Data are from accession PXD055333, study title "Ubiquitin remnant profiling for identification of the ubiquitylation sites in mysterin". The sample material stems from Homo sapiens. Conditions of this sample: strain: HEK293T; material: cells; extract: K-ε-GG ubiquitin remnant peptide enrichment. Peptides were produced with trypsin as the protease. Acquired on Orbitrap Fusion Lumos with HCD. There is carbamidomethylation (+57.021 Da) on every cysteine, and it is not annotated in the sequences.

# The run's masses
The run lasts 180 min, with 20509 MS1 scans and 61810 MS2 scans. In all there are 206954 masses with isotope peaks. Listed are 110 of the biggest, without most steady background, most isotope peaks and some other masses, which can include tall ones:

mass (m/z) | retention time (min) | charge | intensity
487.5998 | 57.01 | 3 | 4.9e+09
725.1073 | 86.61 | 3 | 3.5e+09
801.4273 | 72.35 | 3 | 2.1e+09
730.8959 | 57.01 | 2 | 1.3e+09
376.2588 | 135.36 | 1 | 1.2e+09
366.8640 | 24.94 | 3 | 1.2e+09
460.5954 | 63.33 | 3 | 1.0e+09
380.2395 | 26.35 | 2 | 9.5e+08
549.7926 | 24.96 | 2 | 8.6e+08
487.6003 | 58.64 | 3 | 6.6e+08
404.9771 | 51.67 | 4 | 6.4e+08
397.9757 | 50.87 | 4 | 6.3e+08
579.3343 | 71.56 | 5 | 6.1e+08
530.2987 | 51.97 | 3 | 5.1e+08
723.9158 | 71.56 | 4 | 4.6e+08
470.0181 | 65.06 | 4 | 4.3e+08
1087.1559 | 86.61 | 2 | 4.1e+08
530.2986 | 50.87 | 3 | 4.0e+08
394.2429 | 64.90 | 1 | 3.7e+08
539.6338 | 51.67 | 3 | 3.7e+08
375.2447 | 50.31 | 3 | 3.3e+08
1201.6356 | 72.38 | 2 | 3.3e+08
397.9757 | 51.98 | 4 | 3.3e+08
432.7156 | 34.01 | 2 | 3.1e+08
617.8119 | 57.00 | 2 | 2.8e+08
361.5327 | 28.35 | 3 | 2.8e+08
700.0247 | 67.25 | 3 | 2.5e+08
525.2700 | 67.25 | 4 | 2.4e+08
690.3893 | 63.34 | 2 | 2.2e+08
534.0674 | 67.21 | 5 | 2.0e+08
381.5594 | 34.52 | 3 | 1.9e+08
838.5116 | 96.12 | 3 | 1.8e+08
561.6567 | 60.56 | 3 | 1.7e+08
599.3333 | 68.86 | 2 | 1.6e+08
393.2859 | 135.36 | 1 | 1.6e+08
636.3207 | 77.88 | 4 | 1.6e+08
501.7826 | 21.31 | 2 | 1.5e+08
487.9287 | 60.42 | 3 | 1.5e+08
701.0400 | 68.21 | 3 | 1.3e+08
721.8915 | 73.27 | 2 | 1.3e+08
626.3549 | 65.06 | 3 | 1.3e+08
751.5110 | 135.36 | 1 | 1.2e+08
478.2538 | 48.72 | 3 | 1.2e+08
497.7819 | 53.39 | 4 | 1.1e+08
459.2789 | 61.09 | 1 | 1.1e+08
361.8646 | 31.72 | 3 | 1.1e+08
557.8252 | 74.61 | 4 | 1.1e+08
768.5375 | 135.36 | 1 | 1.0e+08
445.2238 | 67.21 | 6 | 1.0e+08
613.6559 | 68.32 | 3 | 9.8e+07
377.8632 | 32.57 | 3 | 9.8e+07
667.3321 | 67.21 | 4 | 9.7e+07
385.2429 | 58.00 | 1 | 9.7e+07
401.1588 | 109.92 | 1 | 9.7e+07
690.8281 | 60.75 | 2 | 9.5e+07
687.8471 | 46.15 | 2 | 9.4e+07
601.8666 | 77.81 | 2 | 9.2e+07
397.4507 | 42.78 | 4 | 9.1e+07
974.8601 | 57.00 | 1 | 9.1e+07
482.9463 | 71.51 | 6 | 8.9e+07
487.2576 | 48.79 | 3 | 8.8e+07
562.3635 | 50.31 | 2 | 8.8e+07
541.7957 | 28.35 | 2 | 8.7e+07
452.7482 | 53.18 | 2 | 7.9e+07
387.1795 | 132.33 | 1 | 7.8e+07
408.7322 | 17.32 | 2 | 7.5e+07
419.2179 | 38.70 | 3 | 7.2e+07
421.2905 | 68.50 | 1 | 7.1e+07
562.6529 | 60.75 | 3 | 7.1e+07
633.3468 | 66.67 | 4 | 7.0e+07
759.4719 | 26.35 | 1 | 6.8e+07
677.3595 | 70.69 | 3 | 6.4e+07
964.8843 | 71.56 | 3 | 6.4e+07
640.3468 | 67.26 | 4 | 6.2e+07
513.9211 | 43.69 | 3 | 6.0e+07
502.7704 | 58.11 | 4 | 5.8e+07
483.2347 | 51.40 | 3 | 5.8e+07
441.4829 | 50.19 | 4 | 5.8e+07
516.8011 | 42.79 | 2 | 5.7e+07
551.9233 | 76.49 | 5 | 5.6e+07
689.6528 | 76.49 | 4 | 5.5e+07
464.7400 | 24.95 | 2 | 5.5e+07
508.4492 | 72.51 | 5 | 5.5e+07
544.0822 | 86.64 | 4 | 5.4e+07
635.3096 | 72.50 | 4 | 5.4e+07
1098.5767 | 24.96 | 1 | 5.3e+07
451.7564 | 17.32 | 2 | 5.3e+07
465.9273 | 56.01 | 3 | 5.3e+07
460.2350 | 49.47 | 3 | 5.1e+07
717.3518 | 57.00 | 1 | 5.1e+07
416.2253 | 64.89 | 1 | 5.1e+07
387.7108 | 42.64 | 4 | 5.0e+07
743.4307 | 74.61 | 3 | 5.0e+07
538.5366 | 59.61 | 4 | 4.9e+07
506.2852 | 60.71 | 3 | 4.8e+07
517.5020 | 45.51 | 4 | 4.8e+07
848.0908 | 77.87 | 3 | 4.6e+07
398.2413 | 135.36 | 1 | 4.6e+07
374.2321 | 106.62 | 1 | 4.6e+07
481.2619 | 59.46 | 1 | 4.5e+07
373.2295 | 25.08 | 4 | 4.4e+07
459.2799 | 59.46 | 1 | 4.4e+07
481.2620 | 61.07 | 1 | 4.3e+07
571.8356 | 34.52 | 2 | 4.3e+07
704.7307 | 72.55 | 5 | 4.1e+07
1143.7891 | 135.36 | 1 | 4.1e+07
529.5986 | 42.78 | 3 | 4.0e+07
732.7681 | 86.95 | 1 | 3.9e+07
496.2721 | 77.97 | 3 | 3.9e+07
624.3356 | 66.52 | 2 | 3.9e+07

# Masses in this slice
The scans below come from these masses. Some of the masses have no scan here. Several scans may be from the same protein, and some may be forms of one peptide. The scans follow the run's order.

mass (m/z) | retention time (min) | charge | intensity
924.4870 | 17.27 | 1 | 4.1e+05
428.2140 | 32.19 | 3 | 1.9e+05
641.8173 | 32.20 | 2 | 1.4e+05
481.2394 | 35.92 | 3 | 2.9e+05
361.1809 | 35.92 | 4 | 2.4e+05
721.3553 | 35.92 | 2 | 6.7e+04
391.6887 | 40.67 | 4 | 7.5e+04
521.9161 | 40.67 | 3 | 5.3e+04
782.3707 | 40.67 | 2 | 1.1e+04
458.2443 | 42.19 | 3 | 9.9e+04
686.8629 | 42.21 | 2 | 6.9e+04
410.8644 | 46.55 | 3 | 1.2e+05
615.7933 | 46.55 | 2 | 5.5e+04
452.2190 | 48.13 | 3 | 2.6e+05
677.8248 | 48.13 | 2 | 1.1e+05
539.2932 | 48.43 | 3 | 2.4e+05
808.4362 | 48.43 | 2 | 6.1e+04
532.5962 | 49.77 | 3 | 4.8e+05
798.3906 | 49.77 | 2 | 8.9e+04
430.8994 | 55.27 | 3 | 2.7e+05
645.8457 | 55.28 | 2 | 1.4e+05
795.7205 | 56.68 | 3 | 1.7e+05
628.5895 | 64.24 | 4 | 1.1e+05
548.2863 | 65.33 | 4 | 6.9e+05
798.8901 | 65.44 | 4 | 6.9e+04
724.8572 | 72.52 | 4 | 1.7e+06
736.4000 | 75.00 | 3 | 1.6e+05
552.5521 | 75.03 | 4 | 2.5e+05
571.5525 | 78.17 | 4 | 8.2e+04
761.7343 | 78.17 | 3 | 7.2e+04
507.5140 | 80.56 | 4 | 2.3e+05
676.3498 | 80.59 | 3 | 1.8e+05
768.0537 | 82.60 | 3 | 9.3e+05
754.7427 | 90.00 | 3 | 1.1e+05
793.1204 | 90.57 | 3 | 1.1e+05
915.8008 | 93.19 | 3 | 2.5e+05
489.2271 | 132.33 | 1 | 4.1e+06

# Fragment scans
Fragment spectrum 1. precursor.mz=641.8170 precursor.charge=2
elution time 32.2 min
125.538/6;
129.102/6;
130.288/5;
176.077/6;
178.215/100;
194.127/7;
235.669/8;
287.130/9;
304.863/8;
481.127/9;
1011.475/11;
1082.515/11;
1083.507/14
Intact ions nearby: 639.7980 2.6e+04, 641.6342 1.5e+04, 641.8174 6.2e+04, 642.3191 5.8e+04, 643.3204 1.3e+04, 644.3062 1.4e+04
Likeliest peptide: VTASEK(gg)NEYK
Certainty: 0.55
What each peak is: 1011.48 = y7, 1082.52 = y8, 129.10 = y1-18

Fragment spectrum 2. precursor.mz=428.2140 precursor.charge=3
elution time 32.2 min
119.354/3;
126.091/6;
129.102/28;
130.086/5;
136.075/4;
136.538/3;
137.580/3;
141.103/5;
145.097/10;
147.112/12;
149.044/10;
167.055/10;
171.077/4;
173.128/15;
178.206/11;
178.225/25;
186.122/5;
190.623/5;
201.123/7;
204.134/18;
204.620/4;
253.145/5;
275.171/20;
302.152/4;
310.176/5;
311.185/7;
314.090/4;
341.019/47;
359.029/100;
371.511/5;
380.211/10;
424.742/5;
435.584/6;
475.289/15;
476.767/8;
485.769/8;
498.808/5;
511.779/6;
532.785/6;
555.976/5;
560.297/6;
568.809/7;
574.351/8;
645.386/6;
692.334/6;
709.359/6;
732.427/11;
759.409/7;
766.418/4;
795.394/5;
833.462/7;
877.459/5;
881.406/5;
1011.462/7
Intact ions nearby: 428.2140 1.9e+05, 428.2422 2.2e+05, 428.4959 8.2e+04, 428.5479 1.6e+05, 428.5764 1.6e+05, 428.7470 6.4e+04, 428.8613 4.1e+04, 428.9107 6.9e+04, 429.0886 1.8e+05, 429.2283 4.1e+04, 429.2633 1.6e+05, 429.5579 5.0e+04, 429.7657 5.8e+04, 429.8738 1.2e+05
Likeliest peptide: VTASEK(gg)NEYK
Certainty: 0.90
What each peak is: 147.11 = y1, 310.18 = y2, 795.39 = y5, 1011.46 = y7, 201.12 = b2, 129.10 = y1-18, 130.09 = y1-17, 173.13 = a2, 136.08 = imm Y
Likely co-fragmented peptide: KPSHTSAVSIAGK (3+, m/z 428.24): 204.13 = y2, 275.17 = y3, 475.29 = y5, 574.35 = y6, 645.39 = y7, 709.36 = b7, 732.43 = y8

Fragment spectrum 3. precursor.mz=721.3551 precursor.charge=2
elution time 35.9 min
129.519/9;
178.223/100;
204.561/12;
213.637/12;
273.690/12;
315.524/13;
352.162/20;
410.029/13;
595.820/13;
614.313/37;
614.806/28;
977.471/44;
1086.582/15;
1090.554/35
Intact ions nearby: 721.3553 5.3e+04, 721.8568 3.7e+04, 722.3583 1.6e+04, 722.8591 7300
Likeliest peptide: DVHLSK(gg)EQESR
Certainty: 0.90
What each peak is: 977.47 = y7, 1090.55 = y8, 614.31 = y9^2, 352.16 = b3

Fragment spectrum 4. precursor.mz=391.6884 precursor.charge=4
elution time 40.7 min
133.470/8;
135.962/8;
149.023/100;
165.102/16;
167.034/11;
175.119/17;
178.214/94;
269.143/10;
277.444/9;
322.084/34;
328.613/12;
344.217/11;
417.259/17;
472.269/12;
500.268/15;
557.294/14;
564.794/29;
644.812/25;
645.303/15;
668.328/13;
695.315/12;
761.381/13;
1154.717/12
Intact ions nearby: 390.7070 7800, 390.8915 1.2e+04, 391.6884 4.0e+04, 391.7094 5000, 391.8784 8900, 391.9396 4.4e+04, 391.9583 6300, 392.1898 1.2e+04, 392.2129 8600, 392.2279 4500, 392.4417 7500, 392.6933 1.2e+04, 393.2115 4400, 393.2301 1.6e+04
Likeliest peptide: GAFCEVRPDDK(gg)R
Certainty: 0.90
What each peak is: 175.12 = y1, 417.26 = y2, 500.27 = y7^2, 564.79 = y8^2, 644.81 = y9^2, 695.32 = b11^2

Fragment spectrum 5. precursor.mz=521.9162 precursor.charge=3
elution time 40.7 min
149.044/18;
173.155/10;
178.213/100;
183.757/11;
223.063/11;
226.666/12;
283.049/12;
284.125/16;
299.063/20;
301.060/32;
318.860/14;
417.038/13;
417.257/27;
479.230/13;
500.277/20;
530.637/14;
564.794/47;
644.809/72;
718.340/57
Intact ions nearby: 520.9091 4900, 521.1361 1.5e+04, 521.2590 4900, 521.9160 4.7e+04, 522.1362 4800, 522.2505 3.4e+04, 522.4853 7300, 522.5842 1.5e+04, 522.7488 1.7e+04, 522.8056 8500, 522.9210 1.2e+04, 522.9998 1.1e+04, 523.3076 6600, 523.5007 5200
Same neutral mass as scan 4, at another charge and at about the same time. Recurring here: scan 4's y2, y7^2, y8^2 and y9^2.
Likeliest peptide: GAFCEVRPDDK(gg)R
Certainty: 0.90
What each peak is: 417.26 = y2, 500.28 = y7^2, 564.79 = y8^2, 644.81 = y9^2, 718.34 = y10^2, 479.23 = y10^3

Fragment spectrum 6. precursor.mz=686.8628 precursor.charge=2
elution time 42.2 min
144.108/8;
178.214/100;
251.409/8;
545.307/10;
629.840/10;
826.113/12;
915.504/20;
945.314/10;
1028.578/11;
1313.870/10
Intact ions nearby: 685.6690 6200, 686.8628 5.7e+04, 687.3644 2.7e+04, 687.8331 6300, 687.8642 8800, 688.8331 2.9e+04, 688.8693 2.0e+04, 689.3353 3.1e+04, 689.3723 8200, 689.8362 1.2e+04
Likeliest peptide: GGETIK(gg)QLQER
Certainty: 0.90
What each peak is: 545.31 = y4, 915.50 = y6, 1028.58 = y7, 629.84 = y9^2

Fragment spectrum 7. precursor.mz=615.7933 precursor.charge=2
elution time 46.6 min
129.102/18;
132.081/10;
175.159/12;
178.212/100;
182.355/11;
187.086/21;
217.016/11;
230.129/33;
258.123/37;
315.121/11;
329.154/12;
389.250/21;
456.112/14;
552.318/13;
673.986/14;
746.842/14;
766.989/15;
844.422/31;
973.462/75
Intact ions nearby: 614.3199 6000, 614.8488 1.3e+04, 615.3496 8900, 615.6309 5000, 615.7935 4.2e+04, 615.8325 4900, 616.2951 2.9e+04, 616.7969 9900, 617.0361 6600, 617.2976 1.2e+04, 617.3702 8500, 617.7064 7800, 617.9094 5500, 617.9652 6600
Likeliest peptide: AWEEYYK(gg)K
Certainty: 0.95
What each peak is: 389.25 = y2, 552.32 = y3, 844.42 = y5, 973.46 = y6, 258.12 = b2, 129.10 = y1-18, 230.13 = a2

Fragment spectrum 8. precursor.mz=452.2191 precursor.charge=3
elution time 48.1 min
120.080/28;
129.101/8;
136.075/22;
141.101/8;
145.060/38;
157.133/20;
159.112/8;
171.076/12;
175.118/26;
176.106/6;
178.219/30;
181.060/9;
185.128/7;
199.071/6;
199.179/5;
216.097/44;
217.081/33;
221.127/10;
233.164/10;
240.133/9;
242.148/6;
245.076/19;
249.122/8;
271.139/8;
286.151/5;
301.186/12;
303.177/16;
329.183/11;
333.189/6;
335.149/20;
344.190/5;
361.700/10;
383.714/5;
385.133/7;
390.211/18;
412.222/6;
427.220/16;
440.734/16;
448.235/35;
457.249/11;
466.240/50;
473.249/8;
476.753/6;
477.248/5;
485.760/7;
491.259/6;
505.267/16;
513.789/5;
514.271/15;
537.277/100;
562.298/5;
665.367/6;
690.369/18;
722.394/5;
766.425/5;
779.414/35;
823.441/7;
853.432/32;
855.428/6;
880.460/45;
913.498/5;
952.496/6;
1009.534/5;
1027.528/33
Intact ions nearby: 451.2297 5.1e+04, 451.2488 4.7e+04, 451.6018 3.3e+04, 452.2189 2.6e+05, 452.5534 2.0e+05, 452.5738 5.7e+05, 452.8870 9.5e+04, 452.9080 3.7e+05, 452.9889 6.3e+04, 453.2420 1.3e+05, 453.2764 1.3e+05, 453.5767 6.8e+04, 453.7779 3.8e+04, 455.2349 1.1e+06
Likeliest peptide: DEASVYK(gg)ICR
Certainty: 0.99
What each peak is: 175.12 = y1, 335.15 = y2, 448.24 = y3, 690.37 = y4, 853.43 = y5, 427.22 = y5^2, 952.50 = y6, 476.75 = y6^2, 245.08 = b2, 385.13 = b4-18, 217.08 = a2, 136.08 = imm Y

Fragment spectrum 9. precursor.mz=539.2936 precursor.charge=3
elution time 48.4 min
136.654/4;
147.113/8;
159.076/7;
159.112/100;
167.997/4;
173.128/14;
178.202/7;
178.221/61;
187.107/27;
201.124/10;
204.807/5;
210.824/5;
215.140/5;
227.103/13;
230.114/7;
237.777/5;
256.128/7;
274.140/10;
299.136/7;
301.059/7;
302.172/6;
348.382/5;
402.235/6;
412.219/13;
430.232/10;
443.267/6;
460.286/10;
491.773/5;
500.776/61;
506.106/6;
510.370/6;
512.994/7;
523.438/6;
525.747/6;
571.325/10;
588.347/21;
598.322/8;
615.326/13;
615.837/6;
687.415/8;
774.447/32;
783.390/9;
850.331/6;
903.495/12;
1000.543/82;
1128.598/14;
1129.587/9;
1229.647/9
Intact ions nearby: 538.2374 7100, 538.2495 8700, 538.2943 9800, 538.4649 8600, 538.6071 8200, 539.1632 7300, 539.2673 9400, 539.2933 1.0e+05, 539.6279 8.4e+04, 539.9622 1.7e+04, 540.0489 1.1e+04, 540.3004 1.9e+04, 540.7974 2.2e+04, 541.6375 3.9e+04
Likeliest peptide: SVSLTGAPESVQK(gg)AK
Certainty: 0.99
What each peak is: 147.11 = y1, 460.29 = y3, 588.35 = y4, 687.42 = y5, 774.45 = y6, 903.50 = y7, 1000.54 = y8, 500.78 = y8^2, 1128.60 = y10, 1229.65 = y11, 615.33 = y11^2, 187.11 = b2, 274.14 = b3, 201.12 = y2-17, 443.27 = y3-17, 571.33 = y4-17, 491.77 = y8-18^2, 256.13 = b3-18, 598.32 = b7-18, 159.11 = a2, 159.08 = internal TG, 215.14 = internal LT, 227.10 = internal PE, 230.11 = internal TGA, 302.17 = internal SLT

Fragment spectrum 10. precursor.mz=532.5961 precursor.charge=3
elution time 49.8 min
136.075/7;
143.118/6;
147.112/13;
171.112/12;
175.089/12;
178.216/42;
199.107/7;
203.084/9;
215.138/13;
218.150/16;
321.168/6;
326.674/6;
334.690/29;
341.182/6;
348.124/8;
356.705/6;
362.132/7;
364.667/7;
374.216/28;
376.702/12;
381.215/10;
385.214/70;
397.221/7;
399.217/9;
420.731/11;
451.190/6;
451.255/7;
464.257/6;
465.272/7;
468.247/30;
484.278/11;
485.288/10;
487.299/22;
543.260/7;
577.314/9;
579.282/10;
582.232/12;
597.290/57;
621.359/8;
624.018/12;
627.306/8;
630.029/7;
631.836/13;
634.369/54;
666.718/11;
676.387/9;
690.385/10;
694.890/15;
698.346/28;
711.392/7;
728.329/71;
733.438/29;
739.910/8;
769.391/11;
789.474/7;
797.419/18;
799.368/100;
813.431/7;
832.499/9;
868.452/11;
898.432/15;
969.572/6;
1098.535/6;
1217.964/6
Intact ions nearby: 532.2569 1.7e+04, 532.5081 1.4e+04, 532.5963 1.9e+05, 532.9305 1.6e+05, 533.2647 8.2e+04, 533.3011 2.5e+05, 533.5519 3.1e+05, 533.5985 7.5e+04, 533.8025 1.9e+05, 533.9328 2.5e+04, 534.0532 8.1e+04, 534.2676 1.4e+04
Likeliest peptide: TPGK(gg)EAVAMESYAK
Certainty: 0.99
What each peak is: 147.11 = y1, 218.15 = y2, 381.22 = y3, 468.25 = y4, 597.29 = y5, 728.33 = y6, 364.67 = y6^2, 799.37 = y7, 898.43 = y8, 199.11 = b2, 627.31 = b5, 698.35 = b6, 797.42 = b7, 399.22 = b7^2, 868.45 = b8, 579.28 = y5-18, 171.11 = a2, 175.09 = internal AM-28, 203.08 = internal AM, 348.12 = internal MES, 397.22 = internal PGK(gg), 136.08 = imm Y

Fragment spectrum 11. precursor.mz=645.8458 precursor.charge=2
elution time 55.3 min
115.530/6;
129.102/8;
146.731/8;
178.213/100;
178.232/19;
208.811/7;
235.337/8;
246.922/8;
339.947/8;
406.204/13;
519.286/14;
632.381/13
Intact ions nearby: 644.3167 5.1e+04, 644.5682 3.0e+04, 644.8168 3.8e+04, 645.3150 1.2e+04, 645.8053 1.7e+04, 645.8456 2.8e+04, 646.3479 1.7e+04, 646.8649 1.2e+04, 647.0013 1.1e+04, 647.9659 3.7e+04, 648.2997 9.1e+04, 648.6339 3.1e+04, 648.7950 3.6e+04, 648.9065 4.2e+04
Likeliest peptide: GMDK(gg)ILLSSGR
Certainty: 0.90
What each peak is: 406.20 = y4, 519.29 = y5, 632.38 = y6

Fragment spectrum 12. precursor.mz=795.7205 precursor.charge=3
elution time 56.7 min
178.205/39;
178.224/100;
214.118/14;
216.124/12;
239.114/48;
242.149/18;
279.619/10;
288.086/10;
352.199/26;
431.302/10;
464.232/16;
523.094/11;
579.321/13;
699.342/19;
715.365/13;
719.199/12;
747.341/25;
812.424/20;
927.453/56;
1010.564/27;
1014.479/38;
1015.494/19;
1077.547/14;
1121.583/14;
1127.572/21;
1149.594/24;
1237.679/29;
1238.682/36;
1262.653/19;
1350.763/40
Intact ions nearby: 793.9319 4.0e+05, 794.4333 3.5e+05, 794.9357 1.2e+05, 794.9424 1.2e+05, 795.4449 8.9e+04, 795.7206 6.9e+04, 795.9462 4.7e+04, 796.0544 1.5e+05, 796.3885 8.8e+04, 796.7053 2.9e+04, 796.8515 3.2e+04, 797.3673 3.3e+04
Likeliest peptide: IQQDSGCK(gg)VQISPDSGGLPER
Certainty: 0.90
What each peak is: 715.37 = y7, 927.45 = y9, 464.23 = y9^2, 1014.48 = y10, 1127.57 = y11, 242.15 = b2, 352.20 = b3-18

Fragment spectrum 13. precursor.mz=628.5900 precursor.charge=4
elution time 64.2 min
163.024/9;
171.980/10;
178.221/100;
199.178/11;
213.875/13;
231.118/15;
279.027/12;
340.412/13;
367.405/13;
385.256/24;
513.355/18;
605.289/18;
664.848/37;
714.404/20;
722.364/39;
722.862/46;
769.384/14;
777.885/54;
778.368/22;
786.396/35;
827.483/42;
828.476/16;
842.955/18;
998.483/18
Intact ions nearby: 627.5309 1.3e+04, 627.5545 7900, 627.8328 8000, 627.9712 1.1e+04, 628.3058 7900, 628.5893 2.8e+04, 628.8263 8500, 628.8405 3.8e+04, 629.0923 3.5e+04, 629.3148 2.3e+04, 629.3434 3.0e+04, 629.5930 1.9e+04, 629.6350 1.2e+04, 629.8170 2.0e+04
Likeliest peptide: AGVK(gg)MILIQDGSQNTNVDKPLR
Certainty: 0.90
What each peak is: 385.26 = y3, 513.36 = y4, 664.85 = y12^2, 722.36 = y13^2, 786.40 = y14^2, 714.40 = b6, 827.48 = b7, 777.89 = y14-17^2, 722.86 = y13^2 iso1

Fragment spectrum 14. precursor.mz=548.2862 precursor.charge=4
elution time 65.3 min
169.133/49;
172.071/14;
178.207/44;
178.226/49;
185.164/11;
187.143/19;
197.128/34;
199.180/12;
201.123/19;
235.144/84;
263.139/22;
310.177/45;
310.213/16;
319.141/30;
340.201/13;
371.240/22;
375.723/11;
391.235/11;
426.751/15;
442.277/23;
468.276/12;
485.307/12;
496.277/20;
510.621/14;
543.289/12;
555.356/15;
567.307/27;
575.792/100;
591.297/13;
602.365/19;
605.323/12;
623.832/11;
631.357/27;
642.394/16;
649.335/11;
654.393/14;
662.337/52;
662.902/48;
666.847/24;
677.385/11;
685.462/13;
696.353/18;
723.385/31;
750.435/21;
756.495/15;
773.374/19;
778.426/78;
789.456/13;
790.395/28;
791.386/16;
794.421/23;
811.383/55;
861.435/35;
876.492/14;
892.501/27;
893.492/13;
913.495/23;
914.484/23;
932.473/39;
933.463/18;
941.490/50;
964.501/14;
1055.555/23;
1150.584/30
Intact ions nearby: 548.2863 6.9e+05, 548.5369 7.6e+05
Likeliest peptide: VYTIRPYFPK(gg)DEASVYK
Certainty: 0.99
What each peak is: 310.18 = y2, 496.28 = y4, 567.31 = y5, 696.35 = y6, 811.38 = y7, 1150.58 = y9, 575.79 = y9^2, 964.50 = y15^2, 263.14 = b2, 893.49 = b7, 391.24 = y3-18, 932.47 = b15-17^2, 235.14 = a2, 371.24 = internal TIR

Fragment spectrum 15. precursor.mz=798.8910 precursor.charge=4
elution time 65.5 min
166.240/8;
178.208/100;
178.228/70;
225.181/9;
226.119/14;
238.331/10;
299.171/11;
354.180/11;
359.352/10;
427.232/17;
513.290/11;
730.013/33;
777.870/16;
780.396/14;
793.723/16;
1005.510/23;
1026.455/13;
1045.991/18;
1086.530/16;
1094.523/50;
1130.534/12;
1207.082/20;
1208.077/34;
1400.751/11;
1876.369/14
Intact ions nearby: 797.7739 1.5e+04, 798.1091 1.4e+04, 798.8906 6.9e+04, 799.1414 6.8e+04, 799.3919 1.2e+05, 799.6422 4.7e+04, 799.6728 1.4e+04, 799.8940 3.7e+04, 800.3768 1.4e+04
Likeliest peptide: IGQQPQQPGAPPQQDYTKAWEEYYK(gg)K
Certainty: 0.40
Could also be: IGQQPQQPGAPPQQDYTK(gg)AWEEYYKK, 0.15
These differ only in where the modification sits.
What each peak is for the first candidate: 1045.99 = y15^2, 1094.52 = y16^2, 730.01 = y16^3, 1207.08 = y19^2, 299.17 = b3, 427.23 = b4, 780.40 = b7, 1005.51 = b10, 226.12 = internal PGA, 354.18 = internal QQP

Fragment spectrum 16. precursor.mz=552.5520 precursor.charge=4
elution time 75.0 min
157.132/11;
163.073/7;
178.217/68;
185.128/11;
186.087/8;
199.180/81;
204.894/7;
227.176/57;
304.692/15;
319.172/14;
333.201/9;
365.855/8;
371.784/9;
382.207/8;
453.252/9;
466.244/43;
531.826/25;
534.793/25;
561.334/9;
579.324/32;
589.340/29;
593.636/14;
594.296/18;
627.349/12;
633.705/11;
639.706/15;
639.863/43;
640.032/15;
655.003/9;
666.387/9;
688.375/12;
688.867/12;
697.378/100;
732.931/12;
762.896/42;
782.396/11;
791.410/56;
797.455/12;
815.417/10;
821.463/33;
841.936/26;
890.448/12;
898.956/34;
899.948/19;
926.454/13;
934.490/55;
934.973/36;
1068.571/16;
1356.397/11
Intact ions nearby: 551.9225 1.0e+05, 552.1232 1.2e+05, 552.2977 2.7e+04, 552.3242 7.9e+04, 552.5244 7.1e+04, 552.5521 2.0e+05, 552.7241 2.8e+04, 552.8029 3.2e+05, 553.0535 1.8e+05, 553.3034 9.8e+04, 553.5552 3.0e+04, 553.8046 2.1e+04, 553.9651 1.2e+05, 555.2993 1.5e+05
Likeliest peptide: ILIANTGMDTDKIK(gg)IFGSR
Certainty: 0.90
Could also be: ILIANTGMDTDK(gg)IKIFGSR, 0.05
These differ only in where the modification sits.
What each peak is for the first candidate: 319.17 = y3, 466.24 = y4, 579.32 = y5, 821.46 = y6, 531.83 = y8^2, 589.34 = y9^2, 639.86 = y10^2, 697.38 = y11^2, 762.90 = y12^2, 791.41 = y13^2, 841.94 = y14^2, 898.96 = y15^2, 227.18 = b2, 688.38 = y11-18^2, 688.87 = y11-17^2, 782.40 = y13-18^2, 890.45 = y15-17^2, 666.39 = b7-17, 199.18 = a2, 157.13 = internal IA-28, 185.13 = internal IA, 186.09 = internal AN

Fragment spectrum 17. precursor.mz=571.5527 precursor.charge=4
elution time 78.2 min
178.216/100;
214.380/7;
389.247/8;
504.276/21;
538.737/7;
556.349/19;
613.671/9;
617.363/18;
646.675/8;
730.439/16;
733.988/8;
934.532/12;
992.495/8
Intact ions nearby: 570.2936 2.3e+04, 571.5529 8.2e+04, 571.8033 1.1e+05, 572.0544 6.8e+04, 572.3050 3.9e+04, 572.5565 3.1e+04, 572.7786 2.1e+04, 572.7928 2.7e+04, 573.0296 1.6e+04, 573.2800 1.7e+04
Likeliest peptide: KLGGSLADSYLDEGFLLDK(gg)K
Certainty: 0.90
What each peak is: 389.25 = y2, 504.28 = y3, 617.36 = y4, 730.44 = y5, 934.53 = y7, 556.35 = b6, 992.50 = b10

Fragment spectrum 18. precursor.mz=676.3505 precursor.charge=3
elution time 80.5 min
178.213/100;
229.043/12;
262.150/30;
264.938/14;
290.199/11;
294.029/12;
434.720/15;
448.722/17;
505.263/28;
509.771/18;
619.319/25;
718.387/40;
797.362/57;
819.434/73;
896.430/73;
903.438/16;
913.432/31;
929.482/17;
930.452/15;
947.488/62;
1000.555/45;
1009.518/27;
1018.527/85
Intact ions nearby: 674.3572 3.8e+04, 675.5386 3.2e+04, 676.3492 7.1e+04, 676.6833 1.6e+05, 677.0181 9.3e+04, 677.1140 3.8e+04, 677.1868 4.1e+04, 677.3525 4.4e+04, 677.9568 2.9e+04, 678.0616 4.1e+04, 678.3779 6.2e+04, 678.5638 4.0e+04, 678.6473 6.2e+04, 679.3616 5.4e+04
Likeliest peptide: SLHDALCVLAQTVK(gg)DSR
Certainty: 0.99
What each peak is: 262.15 = y2, 619.32 = y4, 718.39 = y5, 819.43 = y6, 947.49 = y7, 1018.53 = y8, 509.77 = y8^2, 797.36 = b7, 896.43 = b8, 448.72 = b8^2, 1009.52 = b9, 505.26 = b9^2, 929.48 = y7-18

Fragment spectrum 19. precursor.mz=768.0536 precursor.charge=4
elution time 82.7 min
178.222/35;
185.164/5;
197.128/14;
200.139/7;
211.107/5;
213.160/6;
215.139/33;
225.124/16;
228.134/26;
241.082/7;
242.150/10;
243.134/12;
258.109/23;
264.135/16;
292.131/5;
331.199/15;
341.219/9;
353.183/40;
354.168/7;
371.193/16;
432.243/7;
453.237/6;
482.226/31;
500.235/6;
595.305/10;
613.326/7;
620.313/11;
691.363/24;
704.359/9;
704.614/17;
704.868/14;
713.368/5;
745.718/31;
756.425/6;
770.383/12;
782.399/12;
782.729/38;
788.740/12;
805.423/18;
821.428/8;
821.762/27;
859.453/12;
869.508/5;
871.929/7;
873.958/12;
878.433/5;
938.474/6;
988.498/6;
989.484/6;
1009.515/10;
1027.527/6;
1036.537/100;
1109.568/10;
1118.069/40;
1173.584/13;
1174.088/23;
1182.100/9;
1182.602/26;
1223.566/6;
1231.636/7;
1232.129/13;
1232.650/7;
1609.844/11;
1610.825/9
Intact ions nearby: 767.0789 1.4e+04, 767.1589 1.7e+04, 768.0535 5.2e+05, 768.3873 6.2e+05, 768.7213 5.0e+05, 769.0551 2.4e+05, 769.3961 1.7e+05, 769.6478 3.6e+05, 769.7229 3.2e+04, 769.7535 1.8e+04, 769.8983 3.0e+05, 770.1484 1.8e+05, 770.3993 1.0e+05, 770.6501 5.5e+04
Likeliest peptide: not identified

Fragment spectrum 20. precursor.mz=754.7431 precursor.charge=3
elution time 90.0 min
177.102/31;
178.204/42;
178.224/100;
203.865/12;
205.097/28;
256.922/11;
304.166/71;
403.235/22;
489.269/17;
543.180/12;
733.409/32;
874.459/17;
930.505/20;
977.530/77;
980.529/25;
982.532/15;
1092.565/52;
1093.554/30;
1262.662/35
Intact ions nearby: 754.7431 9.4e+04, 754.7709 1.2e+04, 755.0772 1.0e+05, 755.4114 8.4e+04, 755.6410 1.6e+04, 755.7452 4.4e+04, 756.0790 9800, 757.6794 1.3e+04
Likeliest peptide: GFVVINQK(gg)GIDPFSLDSLAK
Certainty: 0.90
What each peak is: 733.41 = y7, 977.53 = y9, 489.27 = y9^2, 1092.57 = y10, 1262.66 = y12, 930.51 = y16^2, 205.10 = b2, 304.17 = b3, 403.24 = b4, 177.10 = a2

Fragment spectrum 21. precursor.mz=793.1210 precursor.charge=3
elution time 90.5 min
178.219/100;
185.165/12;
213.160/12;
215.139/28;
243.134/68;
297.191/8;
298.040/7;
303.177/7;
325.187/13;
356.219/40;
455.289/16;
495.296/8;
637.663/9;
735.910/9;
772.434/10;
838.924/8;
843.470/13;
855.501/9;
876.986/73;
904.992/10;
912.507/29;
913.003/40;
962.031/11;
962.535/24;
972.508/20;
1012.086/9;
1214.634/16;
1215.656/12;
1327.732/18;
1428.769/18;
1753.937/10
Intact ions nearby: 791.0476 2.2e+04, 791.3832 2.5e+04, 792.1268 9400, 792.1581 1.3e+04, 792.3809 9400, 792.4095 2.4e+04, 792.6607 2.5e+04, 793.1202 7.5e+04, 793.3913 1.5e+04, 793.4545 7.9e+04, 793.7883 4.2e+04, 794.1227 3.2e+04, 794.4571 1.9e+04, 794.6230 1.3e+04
Likeliest peptide: IELVVAPAGVTLK(gg)EANEILQR
Certainty: 0.99
What each peak is: 303.18 = y2, 772.43 = y6, 843.47 = y7, 972.51 = y8, 1214.63 = y9, 1327.73 = y10, 1428.77 = y11, 876.99 = y15^2, 912.51 = y16^2, 962.03 = y17^2, 243.13 = b2, 356.22 = b3, 455.29 = b4, 215.14 = a2, 185.17 = internal LV-28, 213.16 = internal LV, 325.19 = internal PAGV, 913.00 = y16^2 iso1, 962.54 = y17^2 iso1

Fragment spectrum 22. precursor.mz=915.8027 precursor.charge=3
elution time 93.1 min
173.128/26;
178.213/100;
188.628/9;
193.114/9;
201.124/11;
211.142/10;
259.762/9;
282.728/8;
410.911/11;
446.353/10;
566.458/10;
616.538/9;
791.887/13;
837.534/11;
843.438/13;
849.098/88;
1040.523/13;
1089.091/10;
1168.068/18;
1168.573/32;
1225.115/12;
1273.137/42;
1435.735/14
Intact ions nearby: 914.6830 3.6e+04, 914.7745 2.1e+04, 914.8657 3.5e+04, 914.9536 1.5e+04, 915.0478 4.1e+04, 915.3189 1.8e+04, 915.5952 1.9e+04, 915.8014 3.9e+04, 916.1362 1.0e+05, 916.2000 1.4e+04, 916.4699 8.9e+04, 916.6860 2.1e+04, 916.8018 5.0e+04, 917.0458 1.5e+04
Likeliest peptide: unknown

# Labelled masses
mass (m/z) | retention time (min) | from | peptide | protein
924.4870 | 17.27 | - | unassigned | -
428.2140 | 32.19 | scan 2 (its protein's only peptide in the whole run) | VTASEK(gg)NEYK | GEMIN6 (rests on one peptide)
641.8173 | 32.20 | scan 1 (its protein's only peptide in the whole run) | VTASEK(gg)NEYK (uncertain) | GEMIN6, if the peptide is right (rests on one peptide)
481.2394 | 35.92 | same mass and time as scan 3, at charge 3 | DVHLSK(gg)EQESR | PBRM1
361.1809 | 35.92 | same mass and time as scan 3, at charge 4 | DVHLSK(gg)EQESR | PBRM1
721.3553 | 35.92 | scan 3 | DVHLSK(gg)EQESR | PBRM1
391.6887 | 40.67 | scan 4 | GAFCEVRPDDK(gg)R | OGA
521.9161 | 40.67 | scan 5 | GAFCEVRPDDK(gg)R | OGA
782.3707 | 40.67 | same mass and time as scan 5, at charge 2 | GAFCEVRPDDK(gg)R | OGA
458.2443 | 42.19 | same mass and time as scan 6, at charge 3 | GGETIK(gg)QLQER | KHSRP (or a close relative)
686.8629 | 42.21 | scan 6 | GGETIK(gg)QLQER | KHSRP (or a close relative)
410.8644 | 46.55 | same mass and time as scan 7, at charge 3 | AWEEYYK(gg)K | KHSRP (or a close relative)
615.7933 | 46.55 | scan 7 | AWEEYYK(gg)K | KHSRP (or a close relative)
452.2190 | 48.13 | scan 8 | DEASVYK(gg)ICR | OGA
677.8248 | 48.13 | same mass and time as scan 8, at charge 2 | DEASVYK(gg)ICR | OGA
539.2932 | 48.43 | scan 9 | SVSLTGAPESVQK(gg)AK | KHSRP
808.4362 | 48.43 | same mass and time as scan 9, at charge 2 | SVSLTGAPESVQK(gg)AK | KHSRP
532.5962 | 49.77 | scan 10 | TPGK(gg)EAVAMESYAK | CCT2
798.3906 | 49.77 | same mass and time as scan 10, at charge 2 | TPGK(gg)EAVAMESYAK | CCT2
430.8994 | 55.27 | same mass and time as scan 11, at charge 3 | GMDK(gg)ILLSSGR | CCT2
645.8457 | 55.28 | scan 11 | GMDK(gg)ILLSSGR | CCT2
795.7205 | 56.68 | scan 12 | IQQDSGCK(gg)VQISPDSGGLPER | KHSRP
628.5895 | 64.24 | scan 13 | AGVK(gg)MILIQDGSQNTNVDKPLR | KHSRP
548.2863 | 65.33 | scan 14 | VYTIRPYFPK(gg)DEASVYK | OGA
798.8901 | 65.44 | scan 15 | IGQQPQQPGAPPQQDYTKAWEEYYK(gg)K (only a guess) | KHSRP, if the peptide is right
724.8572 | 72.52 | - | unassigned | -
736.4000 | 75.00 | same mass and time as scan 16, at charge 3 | ILIANTGMDTDKIK(gg)IFGSR (site uncertain) | CCT2
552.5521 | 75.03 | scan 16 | ILIANTGMDTDKIK(gg)IFGSR (site uncertain) | CCT2
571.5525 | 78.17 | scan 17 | KLGGSLADSYLDEGFLLDK(gg)K | CCT2
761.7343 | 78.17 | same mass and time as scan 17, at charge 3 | KLGGSLADSYLDEGFLLDK(gg)K | CCT2
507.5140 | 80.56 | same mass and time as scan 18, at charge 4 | SLHDALCVLAQTVK(gg)DSR | CCT2
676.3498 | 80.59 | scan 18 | SLHDALCVLAQTVK(gg)DSR | CCT2
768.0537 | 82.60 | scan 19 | unassigned | -
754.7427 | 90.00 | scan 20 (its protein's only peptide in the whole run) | GFVVINQK(gg)GIDPFSLDSLAK | CCT6B (rests on one peptide)
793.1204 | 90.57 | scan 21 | IELVVAPAGVTLK(gg)EANEILQR | IMPDH1
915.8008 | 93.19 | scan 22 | unassigned | -
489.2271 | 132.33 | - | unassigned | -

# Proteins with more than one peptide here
- Scans 4, 5, 8 and 14: 3 peptides of Protein O-GlcNAcase (OGA, O60502). These scans cover residues 714-733 and 875-886 of its 916 residues.
- Scans 6, 7, 9, 12 and 13: 5 peptides of Far upstream element-binding protein 2 (KHSRP, Q92945). These scans cover residues 170-205, 252-284 and 621-628 of its 711 residues. 2 of the peptides could also come from a close relative. Scan 15 may belong here too.
- Scans 10, 11, 16, 17 and 18: 5 peptides of T-complex protein 1 subunit beta (CCT2, P78371). These scans cover residues 47-57, 204-223, 237-255, 389-405 and 428-441 of its 535 residues.